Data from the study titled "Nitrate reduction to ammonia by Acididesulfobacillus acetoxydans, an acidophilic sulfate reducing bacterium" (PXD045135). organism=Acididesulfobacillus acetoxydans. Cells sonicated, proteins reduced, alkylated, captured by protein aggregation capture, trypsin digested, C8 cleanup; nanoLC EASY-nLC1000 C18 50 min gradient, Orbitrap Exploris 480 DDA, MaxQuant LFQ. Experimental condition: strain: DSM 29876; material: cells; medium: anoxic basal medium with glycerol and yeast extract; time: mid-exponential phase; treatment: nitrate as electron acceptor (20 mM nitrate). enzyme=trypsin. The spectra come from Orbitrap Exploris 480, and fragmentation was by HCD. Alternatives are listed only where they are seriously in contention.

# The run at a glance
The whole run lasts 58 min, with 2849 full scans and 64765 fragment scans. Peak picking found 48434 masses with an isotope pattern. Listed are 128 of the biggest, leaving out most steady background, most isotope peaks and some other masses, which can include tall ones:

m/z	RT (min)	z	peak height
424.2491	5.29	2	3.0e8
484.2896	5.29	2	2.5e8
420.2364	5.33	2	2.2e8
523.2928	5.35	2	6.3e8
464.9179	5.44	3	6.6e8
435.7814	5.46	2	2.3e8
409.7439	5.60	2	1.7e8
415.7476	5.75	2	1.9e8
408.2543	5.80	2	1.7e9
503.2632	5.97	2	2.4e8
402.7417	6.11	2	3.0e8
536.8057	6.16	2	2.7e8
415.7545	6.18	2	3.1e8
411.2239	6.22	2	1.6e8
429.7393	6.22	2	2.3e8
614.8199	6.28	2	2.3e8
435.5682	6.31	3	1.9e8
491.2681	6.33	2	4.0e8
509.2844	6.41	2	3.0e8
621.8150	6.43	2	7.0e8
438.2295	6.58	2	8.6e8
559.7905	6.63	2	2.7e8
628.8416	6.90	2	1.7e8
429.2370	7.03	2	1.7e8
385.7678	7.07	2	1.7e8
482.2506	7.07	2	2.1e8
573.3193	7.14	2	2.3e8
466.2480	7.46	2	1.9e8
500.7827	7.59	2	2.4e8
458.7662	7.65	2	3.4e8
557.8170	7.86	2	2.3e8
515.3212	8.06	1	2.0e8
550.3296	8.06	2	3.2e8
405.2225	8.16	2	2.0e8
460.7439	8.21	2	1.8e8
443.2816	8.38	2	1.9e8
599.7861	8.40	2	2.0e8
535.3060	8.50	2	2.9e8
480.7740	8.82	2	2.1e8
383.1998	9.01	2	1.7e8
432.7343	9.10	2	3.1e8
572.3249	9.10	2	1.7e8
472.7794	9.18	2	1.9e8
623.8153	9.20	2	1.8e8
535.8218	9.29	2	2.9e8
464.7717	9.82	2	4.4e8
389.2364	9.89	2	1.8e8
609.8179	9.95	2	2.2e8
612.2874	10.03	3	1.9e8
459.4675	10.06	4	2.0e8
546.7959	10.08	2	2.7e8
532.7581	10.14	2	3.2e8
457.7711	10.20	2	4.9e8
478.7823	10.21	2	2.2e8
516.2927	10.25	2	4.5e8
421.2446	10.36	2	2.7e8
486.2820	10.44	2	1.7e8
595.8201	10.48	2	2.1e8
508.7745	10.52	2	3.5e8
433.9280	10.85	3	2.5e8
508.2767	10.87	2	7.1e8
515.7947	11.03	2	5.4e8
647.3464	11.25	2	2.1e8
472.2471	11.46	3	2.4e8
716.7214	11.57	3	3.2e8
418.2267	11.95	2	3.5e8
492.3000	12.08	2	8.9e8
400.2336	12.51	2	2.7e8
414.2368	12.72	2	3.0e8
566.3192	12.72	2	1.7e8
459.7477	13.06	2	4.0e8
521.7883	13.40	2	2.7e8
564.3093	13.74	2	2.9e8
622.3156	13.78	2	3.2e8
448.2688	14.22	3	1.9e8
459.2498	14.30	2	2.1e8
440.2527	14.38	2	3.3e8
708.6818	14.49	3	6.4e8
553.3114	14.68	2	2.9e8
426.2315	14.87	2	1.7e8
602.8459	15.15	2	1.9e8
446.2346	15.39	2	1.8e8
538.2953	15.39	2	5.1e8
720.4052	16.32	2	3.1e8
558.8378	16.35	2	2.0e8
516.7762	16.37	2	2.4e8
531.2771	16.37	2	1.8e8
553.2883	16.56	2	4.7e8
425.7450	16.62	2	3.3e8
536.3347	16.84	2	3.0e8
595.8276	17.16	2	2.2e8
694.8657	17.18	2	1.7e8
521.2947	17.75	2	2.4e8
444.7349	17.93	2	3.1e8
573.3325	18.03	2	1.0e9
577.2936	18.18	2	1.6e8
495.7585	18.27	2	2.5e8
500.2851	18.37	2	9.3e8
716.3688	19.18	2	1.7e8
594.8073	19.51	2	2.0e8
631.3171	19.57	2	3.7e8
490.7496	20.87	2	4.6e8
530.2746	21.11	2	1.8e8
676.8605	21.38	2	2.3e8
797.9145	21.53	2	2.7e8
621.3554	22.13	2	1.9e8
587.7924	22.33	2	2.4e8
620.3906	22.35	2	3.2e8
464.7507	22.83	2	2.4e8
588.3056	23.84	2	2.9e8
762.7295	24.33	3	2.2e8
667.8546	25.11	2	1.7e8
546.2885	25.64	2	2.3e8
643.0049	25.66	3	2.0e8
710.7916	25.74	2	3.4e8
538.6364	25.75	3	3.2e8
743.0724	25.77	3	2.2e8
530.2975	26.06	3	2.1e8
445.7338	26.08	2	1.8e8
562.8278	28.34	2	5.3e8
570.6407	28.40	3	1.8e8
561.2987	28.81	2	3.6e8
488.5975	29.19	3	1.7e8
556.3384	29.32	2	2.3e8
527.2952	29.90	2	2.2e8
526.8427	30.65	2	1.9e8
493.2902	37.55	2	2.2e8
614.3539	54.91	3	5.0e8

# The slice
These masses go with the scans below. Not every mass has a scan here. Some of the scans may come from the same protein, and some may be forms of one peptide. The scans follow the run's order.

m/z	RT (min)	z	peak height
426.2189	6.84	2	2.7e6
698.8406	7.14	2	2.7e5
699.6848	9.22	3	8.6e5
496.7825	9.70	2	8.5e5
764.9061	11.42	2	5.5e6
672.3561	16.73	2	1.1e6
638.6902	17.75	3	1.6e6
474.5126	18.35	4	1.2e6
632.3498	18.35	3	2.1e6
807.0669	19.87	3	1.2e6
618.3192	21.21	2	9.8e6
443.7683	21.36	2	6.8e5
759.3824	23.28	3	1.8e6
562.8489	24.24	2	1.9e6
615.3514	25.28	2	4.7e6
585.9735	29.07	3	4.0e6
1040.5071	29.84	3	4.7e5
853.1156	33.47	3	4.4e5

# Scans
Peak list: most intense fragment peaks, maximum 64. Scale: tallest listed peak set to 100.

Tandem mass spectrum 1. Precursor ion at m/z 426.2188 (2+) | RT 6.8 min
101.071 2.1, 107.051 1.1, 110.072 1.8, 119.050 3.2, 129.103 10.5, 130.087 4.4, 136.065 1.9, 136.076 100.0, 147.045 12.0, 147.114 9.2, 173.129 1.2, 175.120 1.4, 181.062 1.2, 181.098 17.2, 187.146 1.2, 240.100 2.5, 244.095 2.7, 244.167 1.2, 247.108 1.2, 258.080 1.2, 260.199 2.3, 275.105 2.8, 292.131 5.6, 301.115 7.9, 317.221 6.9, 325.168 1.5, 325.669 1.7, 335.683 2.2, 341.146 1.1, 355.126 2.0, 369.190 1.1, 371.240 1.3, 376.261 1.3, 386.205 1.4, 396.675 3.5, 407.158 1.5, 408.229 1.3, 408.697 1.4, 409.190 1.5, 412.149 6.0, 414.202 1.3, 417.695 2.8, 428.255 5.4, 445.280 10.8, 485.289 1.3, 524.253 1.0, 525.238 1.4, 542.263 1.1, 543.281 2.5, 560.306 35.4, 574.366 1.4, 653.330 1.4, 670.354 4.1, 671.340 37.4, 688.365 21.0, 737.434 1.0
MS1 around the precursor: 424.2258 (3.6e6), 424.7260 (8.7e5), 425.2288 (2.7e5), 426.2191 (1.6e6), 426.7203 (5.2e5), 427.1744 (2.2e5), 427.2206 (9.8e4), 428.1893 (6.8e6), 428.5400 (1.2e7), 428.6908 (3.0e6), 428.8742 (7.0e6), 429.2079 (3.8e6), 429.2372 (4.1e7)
Ion assignments: y1+ 147.114; y2+ 260.199; y3+ 317.221; y4+ 445.280; y5+ 560.306; y6+ 688.365; b2+ 292.131; b3+ 407.158; y1-H2O+ 129.103; y1-NH3+ 130.087; y4-NH3+ 428.255; y5-NH3+ 543.281; y6-H2O+ 670.354; y6-NH3+ 671.340; y6-H2O++ 335.683; b2-NH3+ 275.105; int QD 244.095; int DQG 301.115; int DQGL 414.202; imm(Q) 101.071; imm(Y) 136.076
Potential peptides:
1. YQDQGLK: 99%
From: Copper-exporting P-type ATPase (DEACI_1058, A0A8S0Y287)

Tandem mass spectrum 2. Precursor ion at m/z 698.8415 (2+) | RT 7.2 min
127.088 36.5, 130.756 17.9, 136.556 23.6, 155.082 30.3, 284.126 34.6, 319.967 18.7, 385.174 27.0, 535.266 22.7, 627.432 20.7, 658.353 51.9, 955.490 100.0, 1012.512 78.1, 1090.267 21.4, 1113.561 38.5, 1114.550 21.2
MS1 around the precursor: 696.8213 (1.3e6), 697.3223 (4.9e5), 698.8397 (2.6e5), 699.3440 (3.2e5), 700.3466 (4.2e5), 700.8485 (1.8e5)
Ion assignments: y8+ 658.353; y11+ 955.490; y12+ 1012.512; y13+ 1113.561; b2+ 155.082; b3+ 284.126; b4+ 385.174; a2+ 127.088
Potential peptides:
1. GPETGPAEGPAAGSAK: 90%
From: Copper-exporting P-type ATPase (DEACI_1058, A0A8S0Y287)

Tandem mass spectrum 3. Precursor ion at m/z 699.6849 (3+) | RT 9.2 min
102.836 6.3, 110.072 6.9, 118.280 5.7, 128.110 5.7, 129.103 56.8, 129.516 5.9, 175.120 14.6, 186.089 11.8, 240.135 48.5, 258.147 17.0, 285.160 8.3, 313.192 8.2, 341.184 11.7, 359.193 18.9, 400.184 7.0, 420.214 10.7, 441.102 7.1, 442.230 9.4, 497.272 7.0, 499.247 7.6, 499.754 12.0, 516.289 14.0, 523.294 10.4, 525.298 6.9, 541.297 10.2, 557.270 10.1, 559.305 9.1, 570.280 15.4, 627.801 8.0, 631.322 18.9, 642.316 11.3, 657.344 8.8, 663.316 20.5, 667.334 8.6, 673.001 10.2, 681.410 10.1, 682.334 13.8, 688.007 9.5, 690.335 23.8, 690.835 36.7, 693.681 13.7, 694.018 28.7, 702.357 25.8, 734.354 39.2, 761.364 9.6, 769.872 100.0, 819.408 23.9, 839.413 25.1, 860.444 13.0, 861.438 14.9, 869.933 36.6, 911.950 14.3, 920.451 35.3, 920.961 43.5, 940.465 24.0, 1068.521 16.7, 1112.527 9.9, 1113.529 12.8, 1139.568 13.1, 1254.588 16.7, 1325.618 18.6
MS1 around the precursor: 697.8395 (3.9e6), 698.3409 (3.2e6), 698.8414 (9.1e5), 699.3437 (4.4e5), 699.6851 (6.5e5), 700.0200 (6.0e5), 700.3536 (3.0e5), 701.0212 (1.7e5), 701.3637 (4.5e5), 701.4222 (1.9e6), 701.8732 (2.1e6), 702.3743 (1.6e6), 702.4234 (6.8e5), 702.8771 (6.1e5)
Ion assignments: y1+ 175.120; y4+ 516.289; y5+ 631.322; y6+ 702.357; y7+ 839.413; y7++ 420.214; y8+ 940.465; y9+ 1068.521; y10+ 1139.568; y10++ 570.280; y11+ 1254.588; y11++ 627.801; y12+ 1325.618; y12++ 663.316; y14++ 734.354; y15++ 769.872; y16++ 819.408; y17++ 869.933; y18++ 920.451; b2+ 258.147; b3+ 359.193; b5+ 559.305; y15-NH3++ 761.364; y18-NH3++ 911.950; b2-H2O+ 240.135; b3-H2O+ 341.184; b4-H2O+ 442.230; b5-H2O+ 541.297; prec-H2O+++ 693.681; prec-NH3+++ 694.018; int AAAA 285.160; int ADNV 400.184; imm(H) 110.072
Potential peptides:
1. EKTTVAAAADAQTHADNVQR: 99%
From: NlpC/P60 family (DEACI_1563, A0A8S0W3F5)

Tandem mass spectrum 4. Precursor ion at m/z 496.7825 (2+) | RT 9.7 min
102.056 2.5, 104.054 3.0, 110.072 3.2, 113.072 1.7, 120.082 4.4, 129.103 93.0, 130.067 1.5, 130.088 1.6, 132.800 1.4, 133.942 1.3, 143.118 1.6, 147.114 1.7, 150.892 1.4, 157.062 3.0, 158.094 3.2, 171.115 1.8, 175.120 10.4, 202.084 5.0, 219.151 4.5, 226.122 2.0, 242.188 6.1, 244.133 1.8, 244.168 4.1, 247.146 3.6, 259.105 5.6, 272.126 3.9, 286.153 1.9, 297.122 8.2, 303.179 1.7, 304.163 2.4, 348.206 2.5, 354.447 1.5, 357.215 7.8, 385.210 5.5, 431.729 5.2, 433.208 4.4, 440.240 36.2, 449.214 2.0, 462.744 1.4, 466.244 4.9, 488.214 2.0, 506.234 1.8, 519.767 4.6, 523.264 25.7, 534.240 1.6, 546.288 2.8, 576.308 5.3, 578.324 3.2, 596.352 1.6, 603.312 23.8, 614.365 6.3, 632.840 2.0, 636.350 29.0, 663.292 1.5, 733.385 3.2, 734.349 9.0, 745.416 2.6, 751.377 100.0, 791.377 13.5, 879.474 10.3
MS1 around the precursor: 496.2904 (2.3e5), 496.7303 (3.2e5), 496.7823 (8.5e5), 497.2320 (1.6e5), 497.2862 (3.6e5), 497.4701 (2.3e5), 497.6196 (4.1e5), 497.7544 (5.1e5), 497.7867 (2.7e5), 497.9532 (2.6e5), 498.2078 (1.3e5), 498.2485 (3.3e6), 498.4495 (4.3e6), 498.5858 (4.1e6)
Ion assignments: y1+ 175.120; y3+ 303.179; y4+ 466.244; y5+ 523.264; y6+ 636.350; y7+ 751.377; y8+ 879.474; y8++ 440.240; b2+ 242.188; b3+ 357.215; y1-NH3+ 158.094; y3-NH3+ 286.153; y4-NH3+ 449.214; y5-NH3+ 506.234; y7-NH3+ 734.349; y8-NH3++ 431.729; int LG-CO 143.118; int LG 171.115
Potential peptides:
1. IKDLGYGAR: 99%
From: Copper-exporting P-type ATPase (DEACI_1058, A0A8S0Y287)
Probable co-eluting peptide: SNGMGIEER/2 at m/z 496.73, with b2+ 202.084; b3+ 259.105; y2+ 304.163; y3+ 433.208; y4+ 546.288; y5+ 603.312; y7+ 791.377

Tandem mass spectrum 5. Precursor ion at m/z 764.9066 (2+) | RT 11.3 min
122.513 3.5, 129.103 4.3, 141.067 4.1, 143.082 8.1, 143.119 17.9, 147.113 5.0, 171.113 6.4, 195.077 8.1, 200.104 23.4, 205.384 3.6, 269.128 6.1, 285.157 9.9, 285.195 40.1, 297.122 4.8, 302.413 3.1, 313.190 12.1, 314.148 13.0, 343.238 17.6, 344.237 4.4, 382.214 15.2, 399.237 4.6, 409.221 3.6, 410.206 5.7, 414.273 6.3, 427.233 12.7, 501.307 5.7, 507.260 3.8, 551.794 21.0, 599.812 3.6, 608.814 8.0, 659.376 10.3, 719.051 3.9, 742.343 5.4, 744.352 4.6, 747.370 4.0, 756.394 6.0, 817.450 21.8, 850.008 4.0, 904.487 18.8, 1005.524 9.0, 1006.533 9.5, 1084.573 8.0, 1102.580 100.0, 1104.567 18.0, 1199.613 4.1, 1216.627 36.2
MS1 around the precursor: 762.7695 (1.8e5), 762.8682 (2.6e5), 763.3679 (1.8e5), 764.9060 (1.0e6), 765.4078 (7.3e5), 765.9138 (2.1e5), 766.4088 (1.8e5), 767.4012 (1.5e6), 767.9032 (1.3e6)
Ion assignments: y1+ 147.113; y3+ 343.238; y4+ 414.273; y5+ 501.307; y7+ 659.376; y9+ 817.450; y10+ 904.487; y11+ 1005.524; y12+ 1102.580; y12++ 551.794; y13+ 1216.627; y13++ 608.814; b2+ 143.082; b3+ 200.104; b4+ 313.190; b5+ 427.233; y1-H2O+ 129.103; y12-H2O+ 1084.573; y13-H2O++ 599.812; b5-NH3+ 410.206; b6-NH3+ 507.260; a4+ 285.195; a5+ 399.237; prec-NH3++ 756.394; int GI-CO 143.119; int GI 171.113; int GIN 285.157; int GINP 382.214; y11+ isotope 1006.533
Potential peptides:
1. AAGINPTSGTGTSAPVK: 99%
From: NlpC/P60 family (DEACI_1563, A0A8S0W3F5)

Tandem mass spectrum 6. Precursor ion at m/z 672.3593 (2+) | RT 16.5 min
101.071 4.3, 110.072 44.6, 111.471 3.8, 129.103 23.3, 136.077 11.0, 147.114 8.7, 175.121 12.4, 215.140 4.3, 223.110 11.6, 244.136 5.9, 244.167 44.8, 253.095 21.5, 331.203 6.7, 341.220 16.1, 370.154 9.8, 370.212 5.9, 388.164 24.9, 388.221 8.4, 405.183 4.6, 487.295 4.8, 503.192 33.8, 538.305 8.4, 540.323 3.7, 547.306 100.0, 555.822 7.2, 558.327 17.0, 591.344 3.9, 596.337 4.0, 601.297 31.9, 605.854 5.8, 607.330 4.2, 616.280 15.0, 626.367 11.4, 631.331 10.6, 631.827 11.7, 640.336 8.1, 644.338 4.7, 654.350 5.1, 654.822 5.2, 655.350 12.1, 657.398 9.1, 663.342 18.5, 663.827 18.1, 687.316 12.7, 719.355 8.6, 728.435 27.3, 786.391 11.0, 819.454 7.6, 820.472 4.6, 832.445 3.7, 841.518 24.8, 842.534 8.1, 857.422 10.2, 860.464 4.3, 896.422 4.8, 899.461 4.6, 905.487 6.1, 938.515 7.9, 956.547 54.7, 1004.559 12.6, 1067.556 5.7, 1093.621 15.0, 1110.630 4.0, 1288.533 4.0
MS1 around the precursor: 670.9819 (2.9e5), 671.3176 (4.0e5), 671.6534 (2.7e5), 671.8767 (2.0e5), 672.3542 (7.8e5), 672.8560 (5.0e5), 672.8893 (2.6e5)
Ion assignments: y1+ 147.114; y2+ 244.167; y3+ 331.203; y4+ 388.221; y5+ 487.295; y6+ 558.327; y7+ 657.398; y8+ 728.435; y9+ 841.518; y10+ 956.547; y11+ 1093.621; y11++ 547.306; b3+ 388.164; b4+ 503.192; b5+ 616.280; b6+ 687.316; b7+ 786.391; b8+ 857.422; y1-H2O+ 129.103; y4-H2O+ 370.212; y6-H2O+ 540.323; y11-H2O++ 538.305; b3-H2O+ 370.154; a2+ 223.110; prec-H2O++ 663.342; int HD 253.095; int AVAV 341.220; imm(H) 110.072; imm(Y) 136.077
Potential peptides:
1. SYHDIAVAVGSPK: 99%
From: Methylated-DNA--protein-cysteine methyltransferase (DEACI_1070, A0A8S0XVN8)

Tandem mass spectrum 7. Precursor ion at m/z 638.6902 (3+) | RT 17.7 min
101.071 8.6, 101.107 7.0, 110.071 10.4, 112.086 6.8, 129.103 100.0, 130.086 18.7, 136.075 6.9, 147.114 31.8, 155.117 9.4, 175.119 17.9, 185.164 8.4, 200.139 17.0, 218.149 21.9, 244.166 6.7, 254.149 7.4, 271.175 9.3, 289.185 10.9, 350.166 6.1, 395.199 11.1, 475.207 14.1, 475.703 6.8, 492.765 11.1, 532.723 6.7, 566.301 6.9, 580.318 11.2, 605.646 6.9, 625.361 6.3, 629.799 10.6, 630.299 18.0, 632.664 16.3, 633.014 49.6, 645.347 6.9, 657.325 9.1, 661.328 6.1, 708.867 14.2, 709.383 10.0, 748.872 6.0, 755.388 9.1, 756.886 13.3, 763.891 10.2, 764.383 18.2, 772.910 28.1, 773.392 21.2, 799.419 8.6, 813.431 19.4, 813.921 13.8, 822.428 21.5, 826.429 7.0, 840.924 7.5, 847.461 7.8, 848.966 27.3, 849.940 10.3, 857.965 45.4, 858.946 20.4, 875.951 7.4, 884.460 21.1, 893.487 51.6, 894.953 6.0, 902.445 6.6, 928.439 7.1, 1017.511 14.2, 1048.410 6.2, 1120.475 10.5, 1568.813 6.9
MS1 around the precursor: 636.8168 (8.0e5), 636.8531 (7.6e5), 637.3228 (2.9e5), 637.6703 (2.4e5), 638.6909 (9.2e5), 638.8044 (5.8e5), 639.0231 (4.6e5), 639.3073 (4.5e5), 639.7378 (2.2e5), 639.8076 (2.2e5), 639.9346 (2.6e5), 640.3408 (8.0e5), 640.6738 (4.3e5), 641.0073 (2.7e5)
Ion assignments: y1+ 147.114; y2+ 218.149; y3+ 289.185; y6+ 645.347; y11++ 580.318; y13++ 708.867; y14++ 772.910; y15++ 822.428; y16++ 857.965; y17++ 893.487; b2+ 200.139; b3+ 271.175; b8+ 826.429; b14++ 756.886; b15++ 813.431; b16++ 848.966; b17++ 884.460; y1-H2O+ 129.103; y1-NH3+ 130.086; y14-H2O++ 763.891; y14-NH3++ 764.383; y15-NH3++ 813.921; b3-NH3+ 254.149; b17-NH3++ 875.951; a1+ 101.107; prec-NH3+++ 633.014; imm(Q) 101.071; imm(R-NH3) 112.086
Potential peptides:
1. KAAVQQEASSLRNELAAK: 99%
From: NlpC/P60 family (DEACI_1563, A0A8S0W3F5)

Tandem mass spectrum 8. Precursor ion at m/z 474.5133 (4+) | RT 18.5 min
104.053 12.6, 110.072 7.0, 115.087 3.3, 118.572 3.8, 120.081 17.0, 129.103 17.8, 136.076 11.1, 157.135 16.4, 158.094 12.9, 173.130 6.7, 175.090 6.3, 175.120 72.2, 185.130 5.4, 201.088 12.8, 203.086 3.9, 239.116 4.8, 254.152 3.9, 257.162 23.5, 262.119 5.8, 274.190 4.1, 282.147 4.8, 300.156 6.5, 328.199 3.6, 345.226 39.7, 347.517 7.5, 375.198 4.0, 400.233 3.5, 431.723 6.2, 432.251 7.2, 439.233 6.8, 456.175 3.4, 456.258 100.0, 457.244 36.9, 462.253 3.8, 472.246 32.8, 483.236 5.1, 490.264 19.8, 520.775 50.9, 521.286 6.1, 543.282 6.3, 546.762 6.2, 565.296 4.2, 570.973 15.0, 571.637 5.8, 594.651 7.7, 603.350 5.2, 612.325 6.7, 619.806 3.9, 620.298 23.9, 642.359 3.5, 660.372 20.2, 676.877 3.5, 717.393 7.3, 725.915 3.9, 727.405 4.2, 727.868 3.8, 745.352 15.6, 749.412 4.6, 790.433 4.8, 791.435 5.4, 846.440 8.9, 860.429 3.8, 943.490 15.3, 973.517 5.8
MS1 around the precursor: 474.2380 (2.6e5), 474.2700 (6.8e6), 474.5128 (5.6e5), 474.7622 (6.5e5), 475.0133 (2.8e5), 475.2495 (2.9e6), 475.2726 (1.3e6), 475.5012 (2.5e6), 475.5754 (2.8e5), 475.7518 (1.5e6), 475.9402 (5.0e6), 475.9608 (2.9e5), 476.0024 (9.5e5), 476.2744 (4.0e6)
Ion assignments: y1+ 175.120; y3+ 375.198; y7+ 860.429; y8+ 973.517; y10++ 612.325; y12++ 725.915; y13++ 790.433; y14+++ 570.973; y15+++ 594.651; b2+ 185.130; y1-NH3+ 158.094; y12-NH3++ 717.393; b7-H2O+ 791.435; a2+ 157.135; imm(M) 104.053; imm(H) 110.072
Potential peptides:
1. LAMEVKHILENNKAER: 99%
From: Sporulation transcriptional regulator SpoIIID (DEACI_0347, A0A8S0X326)

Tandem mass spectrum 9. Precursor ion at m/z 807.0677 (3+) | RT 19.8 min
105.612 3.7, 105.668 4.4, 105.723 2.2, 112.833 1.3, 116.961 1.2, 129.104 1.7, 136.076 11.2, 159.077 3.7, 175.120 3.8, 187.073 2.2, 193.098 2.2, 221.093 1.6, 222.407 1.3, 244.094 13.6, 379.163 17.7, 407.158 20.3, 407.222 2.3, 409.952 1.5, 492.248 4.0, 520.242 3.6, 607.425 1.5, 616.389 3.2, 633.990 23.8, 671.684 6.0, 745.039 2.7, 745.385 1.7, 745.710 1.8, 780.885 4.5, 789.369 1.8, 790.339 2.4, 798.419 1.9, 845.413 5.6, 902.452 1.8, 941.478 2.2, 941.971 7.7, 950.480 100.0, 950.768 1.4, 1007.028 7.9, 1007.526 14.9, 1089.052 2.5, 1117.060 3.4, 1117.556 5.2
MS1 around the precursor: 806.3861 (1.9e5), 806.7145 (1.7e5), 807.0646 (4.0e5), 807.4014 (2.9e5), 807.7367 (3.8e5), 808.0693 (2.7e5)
Ion assignments: y1+ 175.120; y5+ 616.389; y13++ 780.885; y14++ 845.413; y16++ 950.480; y17++ 1007.028; y19++ 1117.060; b2+ 187.073; b3+ 244.094; b4+ 407.158; b5+ 520.242; y16-H2O++ 941.478; y16-NH3++ 941.971; a2+ 159.077; a4+ 379.163; a5+ 492.248; int GY-CO 193.098; int GY 221.093; imm(Y) 136.076; y17++ isotope 1007.526; y19++ isotope 1117.556
Potential peptides:
1. DAGYIPLENKEEAEEDRTAIR: 90%
From: Copper-exporting P-type ATPase (DEACI_1058, A0A8S0Y287)

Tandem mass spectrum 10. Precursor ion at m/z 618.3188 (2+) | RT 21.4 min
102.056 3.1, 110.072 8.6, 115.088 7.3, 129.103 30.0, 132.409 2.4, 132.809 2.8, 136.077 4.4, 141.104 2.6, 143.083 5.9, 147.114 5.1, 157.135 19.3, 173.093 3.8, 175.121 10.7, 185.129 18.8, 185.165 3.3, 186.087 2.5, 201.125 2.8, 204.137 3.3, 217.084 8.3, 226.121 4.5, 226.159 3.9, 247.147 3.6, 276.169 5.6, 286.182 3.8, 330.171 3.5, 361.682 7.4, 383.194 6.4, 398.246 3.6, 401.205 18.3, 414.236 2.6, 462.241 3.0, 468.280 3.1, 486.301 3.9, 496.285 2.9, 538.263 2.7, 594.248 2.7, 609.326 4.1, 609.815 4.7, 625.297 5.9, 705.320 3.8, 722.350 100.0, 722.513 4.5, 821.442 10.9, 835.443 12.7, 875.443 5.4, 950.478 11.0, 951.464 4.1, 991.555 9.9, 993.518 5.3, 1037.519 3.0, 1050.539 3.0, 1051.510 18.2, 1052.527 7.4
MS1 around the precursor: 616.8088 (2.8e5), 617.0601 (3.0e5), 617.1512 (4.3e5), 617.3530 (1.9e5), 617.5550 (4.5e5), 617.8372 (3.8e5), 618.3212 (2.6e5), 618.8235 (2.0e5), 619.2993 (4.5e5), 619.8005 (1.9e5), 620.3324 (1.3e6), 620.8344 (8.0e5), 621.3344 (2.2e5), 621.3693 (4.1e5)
Ion assignments: y1+ 175.121; y2+ 276.169; y4+ 462.241; y5+ 625.297; y6+ 722.350; y6++ 361.682; y7+ 835.443; y8+ 950.478; y9+ 1051.510; b2+ 185.129; b3+ 286.182; b4+ 401.205; y6-NH3+ 705.320; b4-H2O+ 383.194; b5-H2O+ 496.285; a2+ 157.135; prec-H2O++ 609.326; prec-NH3++ 609.815; int TD 217.084; imm(E) 102.056; imm(Y) 136.077
Potential peptides:
1. ALTDIPYGETR: 99%
From: Methylated-DNA--protein-cysteine methyltransferase (DEACI_1070, A0A8S0XVN8)

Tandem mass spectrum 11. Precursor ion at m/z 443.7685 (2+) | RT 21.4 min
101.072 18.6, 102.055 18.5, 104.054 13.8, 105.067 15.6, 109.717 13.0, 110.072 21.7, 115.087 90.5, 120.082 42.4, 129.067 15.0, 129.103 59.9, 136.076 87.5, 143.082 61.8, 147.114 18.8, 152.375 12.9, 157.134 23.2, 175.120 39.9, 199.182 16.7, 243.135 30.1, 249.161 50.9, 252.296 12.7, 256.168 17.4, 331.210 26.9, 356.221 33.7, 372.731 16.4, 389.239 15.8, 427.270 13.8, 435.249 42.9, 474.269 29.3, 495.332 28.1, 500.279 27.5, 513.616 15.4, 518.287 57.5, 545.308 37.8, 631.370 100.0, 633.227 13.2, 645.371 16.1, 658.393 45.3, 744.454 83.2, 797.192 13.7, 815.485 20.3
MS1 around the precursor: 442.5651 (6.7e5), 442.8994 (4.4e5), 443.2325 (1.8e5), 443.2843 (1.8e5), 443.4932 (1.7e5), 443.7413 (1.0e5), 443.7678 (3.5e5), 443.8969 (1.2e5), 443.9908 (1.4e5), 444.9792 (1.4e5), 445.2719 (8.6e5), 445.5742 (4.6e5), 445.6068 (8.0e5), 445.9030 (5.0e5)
Ion assignments: y1+ 147.114; y3+ 389.239; y4+ 518.287; y5+ 631.370; y6+ 744.454; y6++ 372.731; y7+ 815.485; b2+ 143.082; b3+ 256.168; y1-H2O+ 129.103; y4-H2O+ 500.279; a2+ 115.087; prec-NH3++ 435.249; int LE 243.135; int LLE 356.221; imm(E) 102.055
Potential peptides:
1. AALLELEK: 99%
From: Methylated-DNA--protein-cysteine methyltransferase (DEACI_1070, A0A8S0XVN8)

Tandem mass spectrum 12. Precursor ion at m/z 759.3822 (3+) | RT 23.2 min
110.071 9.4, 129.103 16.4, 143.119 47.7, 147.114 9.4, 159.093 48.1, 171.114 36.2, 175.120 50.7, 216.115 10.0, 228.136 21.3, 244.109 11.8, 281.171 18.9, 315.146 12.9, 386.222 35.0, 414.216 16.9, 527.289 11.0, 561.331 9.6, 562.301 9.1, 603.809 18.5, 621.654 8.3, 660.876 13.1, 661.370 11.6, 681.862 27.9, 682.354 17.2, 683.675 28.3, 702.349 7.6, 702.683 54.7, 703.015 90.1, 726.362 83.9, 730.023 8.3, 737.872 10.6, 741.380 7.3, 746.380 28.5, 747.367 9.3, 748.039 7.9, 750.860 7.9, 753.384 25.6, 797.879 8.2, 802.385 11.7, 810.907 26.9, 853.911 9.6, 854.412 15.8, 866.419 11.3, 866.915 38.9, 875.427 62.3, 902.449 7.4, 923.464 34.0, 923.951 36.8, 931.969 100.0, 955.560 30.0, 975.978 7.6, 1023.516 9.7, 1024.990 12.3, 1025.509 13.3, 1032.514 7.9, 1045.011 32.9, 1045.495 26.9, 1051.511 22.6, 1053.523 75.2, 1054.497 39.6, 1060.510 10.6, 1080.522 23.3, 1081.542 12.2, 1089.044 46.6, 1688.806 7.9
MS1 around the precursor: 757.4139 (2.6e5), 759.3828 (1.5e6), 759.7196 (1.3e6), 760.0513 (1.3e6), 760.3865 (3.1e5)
Ion assignments: y1+ 175.120; y4+ 561.331; y4++ 281.171; y10++ 603.809; y11++ 681.862; y12++ 746.380; y13++ 810.907; y14++ 875.427; y15++ 931.969; y16+++ 683.675; y17++ 1053.523; y17+++ 702.683; y18++ 1089.044; y18+++ 726.362; b2+ 171.114; b3+ 228.136; b4+ 414.216; b18++ 1051.511; y12-NH3++ 737.872; y13-NH3++ 802.385; y14-H2O++ 866.419; y14-NH3++ 866.915; y15-NH3++ 923.464; y17-NH3++ 1045.011; y18-NH3++ 1080.522; a2+ 143.119; a4+ 386.222; prec-H2O+++ 753.384; int GW-CO 216.115; int GW 244.109; int AGW 315.146; imm(W) 159.093; y17+++ isotope 703.015
Potential peptides:
1. VAGWLEEERPGYAQEMVRR: 99%
From: Methylated-DNA--protein-cysteine methyltransferase (DEACI_1070, A0A8S0XVN8)

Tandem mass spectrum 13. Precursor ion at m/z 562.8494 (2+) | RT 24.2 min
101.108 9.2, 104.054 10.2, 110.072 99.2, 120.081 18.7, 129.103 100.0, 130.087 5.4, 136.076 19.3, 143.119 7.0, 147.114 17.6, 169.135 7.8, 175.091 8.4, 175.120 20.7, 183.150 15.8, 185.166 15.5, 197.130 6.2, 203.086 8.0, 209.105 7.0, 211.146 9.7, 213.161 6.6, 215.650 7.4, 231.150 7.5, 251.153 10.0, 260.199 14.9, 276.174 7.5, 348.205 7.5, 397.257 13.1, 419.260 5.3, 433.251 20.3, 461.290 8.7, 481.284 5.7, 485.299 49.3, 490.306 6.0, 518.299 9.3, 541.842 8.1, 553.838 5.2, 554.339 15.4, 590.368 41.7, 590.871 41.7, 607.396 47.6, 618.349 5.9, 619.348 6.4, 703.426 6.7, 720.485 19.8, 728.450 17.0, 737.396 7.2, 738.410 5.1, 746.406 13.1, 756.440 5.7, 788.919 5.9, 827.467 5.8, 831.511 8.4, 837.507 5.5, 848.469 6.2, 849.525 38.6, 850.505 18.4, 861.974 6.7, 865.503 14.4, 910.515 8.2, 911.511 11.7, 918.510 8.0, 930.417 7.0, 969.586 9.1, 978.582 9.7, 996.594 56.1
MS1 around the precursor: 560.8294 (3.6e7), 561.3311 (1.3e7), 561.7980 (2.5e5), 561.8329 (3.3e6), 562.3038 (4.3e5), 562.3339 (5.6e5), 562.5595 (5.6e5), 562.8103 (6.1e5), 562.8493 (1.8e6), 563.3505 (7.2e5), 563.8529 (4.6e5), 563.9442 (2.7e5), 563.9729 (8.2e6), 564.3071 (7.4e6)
Ion assignments: y1+ 147.114; y2+ 260.199; y3+ 397.257; y5+ 607.396; y6+ 720.485; y7+ 849.525; y8+ 996.594; b2+ 276.174; b4+ 518.299; b6+ 728.450; b7+ 865.503; b7++ 433.251; b8+ 978.582; y1-H2O+ 129.103; y1-NH3+ 130.087; y5-NH3+ 590.368; y7-H2O+ 831.511; b7-NH3+ 848.469; b8-NH3++ 481.284; a1+ 101.108; a4+ 490.306; a7+ 837.507; prec-H2O++ 553.838; prec-NH3++ 554.339; int LP-CO 183.150; int LP 211.146; int LH 251.153; int PLH 348.205; int LPLH 461.290; imm(H) 110.072; imm(F) 120.081
Potential peptides:
1. KFELPLHLK: 99%
From: Methylated-DNA--protein-cysteine methyltransferase (DEACI_1070, A0A8S0XVN8)

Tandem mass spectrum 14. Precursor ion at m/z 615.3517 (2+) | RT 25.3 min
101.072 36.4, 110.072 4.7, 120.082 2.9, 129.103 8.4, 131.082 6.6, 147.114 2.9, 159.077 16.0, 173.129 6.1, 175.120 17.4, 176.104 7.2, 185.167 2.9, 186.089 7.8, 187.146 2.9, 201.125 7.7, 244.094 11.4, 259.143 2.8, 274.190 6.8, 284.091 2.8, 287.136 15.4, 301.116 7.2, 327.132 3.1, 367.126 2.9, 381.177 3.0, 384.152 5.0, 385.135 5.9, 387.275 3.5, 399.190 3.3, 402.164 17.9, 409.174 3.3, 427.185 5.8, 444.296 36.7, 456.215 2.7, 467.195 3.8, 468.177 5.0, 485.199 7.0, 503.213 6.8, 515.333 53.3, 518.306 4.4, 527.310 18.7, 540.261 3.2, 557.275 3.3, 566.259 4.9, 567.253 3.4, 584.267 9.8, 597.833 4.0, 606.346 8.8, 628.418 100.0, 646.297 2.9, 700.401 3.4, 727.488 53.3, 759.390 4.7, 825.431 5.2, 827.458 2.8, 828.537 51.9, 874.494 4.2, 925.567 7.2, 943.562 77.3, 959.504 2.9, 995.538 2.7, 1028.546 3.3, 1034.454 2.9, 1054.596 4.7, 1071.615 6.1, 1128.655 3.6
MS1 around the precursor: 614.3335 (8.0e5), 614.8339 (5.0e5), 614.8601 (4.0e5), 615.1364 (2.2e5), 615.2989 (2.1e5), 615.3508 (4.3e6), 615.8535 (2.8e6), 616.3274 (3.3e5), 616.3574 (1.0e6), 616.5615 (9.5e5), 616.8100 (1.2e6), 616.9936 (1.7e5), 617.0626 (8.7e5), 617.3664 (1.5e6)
Ion assignments: y1+ 175.120; y2+ 274.190; y3+ 387.275; y4+ 444.296; y5+ 515.333; y6+ 628.418; y7+ 727.488; y8+ 828.537; y9+ 943.562; y10+ 1071.615; b2+ 159.077; b3+ 287.136; b4+ 402.164; b5+ 503.213; y10-NH3+ 1054.596; y10-H2O++ 527.310; b4-H2O+ 384.152; b4-NH3+ 385.135; b5-H2O+ 485.199; b6-H2O+ 584.267; a2+ 131.082; a3+ 259.143; prec-H2O++ 606.346; int TV-CO 173.129; int GQ 186.089; int TV 201.125; int QD 244.094; int GQD 301.116; imm(Q) 101.072
Potential peptides:
1. TGQDTVLAGIVR: 99%
From: Copper-exporting P-type ATPase (DEACI_1058, A0A8S0Y287)

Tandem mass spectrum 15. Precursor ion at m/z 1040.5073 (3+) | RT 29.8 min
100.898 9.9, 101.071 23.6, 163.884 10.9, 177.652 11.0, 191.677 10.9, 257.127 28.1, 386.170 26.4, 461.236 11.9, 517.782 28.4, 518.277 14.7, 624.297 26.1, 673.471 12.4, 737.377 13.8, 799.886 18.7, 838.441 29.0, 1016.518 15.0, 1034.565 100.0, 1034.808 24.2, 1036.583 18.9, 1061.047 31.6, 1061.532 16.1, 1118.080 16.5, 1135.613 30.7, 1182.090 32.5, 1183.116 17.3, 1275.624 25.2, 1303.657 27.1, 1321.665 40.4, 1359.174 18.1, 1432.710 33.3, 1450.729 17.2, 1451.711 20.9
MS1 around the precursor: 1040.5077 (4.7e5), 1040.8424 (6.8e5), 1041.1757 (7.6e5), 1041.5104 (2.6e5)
Ion assignments: y4+ 461.236; y5+ 624.297; y6+ 737.377; y7+ 838.441; y9+ 1034.565; y9++ 517.782; y10+ 1135.613; y12+ 1321.665; y13+ 1450.729; y20++ 1061.047; y22++ 1182.090; y24++ 1303.657; b3+ 257.127; b4+ 386.170; b15++ 799.886; y13-H2O+ 1432.710; y25-NH3++ 1359.174; a2+ 101.071; prec-NH3+++ 1034.808
Potential peptides:
1. AGQEQGWEISRADGLAEGETPVTLYQEGK: 99%
From: Methylated-DNA--protein-cysteine methyltransferase (DEACI_1070, A0A8S0XVN8)

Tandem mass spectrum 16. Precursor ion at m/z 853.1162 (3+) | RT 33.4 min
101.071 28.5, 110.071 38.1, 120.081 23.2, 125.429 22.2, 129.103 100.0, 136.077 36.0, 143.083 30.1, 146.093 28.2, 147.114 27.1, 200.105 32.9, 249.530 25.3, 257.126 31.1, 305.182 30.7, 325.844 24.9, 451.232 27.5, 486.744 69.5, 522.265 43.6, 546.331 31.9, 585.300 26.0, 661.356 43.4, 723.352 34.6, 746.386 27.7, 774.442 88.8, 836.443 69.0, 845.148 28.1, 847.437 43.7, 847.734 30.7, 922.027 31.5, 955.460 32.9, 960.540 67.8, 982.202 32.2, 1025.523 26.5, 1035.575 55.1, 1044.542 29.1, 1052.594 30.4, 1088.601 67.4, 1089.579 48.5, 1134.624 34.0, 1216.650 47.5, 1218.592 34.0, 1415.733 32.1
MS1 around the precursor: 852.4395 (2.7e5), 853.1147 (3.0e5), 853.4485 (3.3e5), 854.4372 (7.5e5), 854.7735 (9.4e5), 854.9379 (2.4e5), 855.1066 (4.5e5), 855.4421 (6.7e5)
Ion assignments: y1+ 147.114; y3+ 305.182; y5+ 546.331; y6+ 661.356; y7+ 774.442; y9+ 960.540; y10+ 1088.601; y11+ 1216.650; y13+ 1415.733; b2+ 257.126; y1-H2O+ 129.103; b9-NH3+ 955.460; b10-H2O+ 1025.523; a1+ 101.071; prec-NH3+++ 847.437
Potential peptides:
1. QQTQSSLQAAVAQQQSVLDQLSAK: 90%
From: NlpC/P60 family (DEACI_1563, A0A8S0W3F5)

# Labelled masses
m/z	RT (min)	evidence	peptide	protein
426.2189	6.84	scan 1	YQDQGLK	Copper-exporting P-type ATPase (A0A8S0Y287)
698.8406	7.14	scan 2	GPETGPAEGPAAGSAK	Copper-exporting P-type ATPase (A0A8S0Y287)
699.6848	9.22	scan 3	EKTTVAAAADAQTHADNVQR	NlpC/P60 family (A0A8S0W3F5)
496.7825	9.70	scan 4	IKDLGYGAR	Copper-exporting P-type ATPase (A0A8S0Y287)
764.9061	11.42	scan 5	AAGINPTSGTGTSAPVK	NlpC/P60 family (A0A8S0W3F5)
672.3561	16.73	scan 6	SYHDIAVAVGSPK	Methylated-DNA--protein-cysteine methyltransferase (A0A8S0XVN8)
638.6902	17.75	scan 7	KAAVQQEASSLRNELAAK	NlpC/P60 family (A0A8S0W3F5)
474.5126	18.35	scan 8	LAMEVKHILENNKAER	Sporulation transcriptional regulator SpoIIID (A0A8S0X326)
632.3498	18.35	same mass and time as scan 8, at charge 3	LAMEVKHILENNKAER	Sporulation transcriptional regulator SpoIIID (A0A8S0X326)
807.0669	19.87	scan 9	DAGYIPLENKEEAEEDRTAIR	Copper-exporting P-type ATPase (A0A8S0Y287)
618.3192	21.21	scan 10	ALTDIPYGETR	Methylated-DNA--protein-cysteine methyltransferase (A0A8S0XVN8)
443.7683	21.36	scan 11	AALLELEK	Methylated-DNA--protein-cysteine methyltransferase (A0A8S0XVN8)
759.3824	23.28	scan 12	VAGWLEEERPGYAQEMVRR	Methylated-DNA--protein-cysteine methyltransferase (A0A8S0XVN8)
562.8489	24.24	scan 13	KFELPLHLK	Methylated-DNA--protein-cysteine methyltransferase (A0A8S0XVN8)
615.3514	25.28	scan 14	TGQDTVLAGIVR	Copper-exporting P-type ATPase (A0A8S0Y287)
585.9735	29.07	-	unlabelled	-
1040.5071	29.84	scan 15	AGQEQGWEISRADGLAEGETPVTLYQEGK	Methylated-DNA--protein-cysteine methyltransferase (A0A8S0XVN8)
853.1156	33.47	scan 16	QQTQSSLQAAVAQQQSVLDQLSAK	NlpC/P60 family (A0A8S0W3F5)

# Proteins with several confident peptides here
- Scans 1, 2, 4, 9 and 14: 5 peptides of Copper-exporting P-type ATPase (DEACI_1058, A0A8S0Y287). These scans cover residues 113-128, 228-236, 303-323, 536-547 and 839-845 of its 967 residues.
- Scans 3, 5, 7 and 16: 4 peptides of NlpC/P60 family (DEACI_1563, A0A8S0W3F5). These scans cover residues 195-256 and 273-289 of its 414 residues.
- Scans 6, 10, 11, 12, 13 and 15: 6 peptides of Methylated-DNA--protein-cysteine methyltransferase (DEACI_1070, A0A8S0XVN8). These scans cover residues 63-81, 180-208, 300-308, 319-342 and 383-390 of its 399 residues.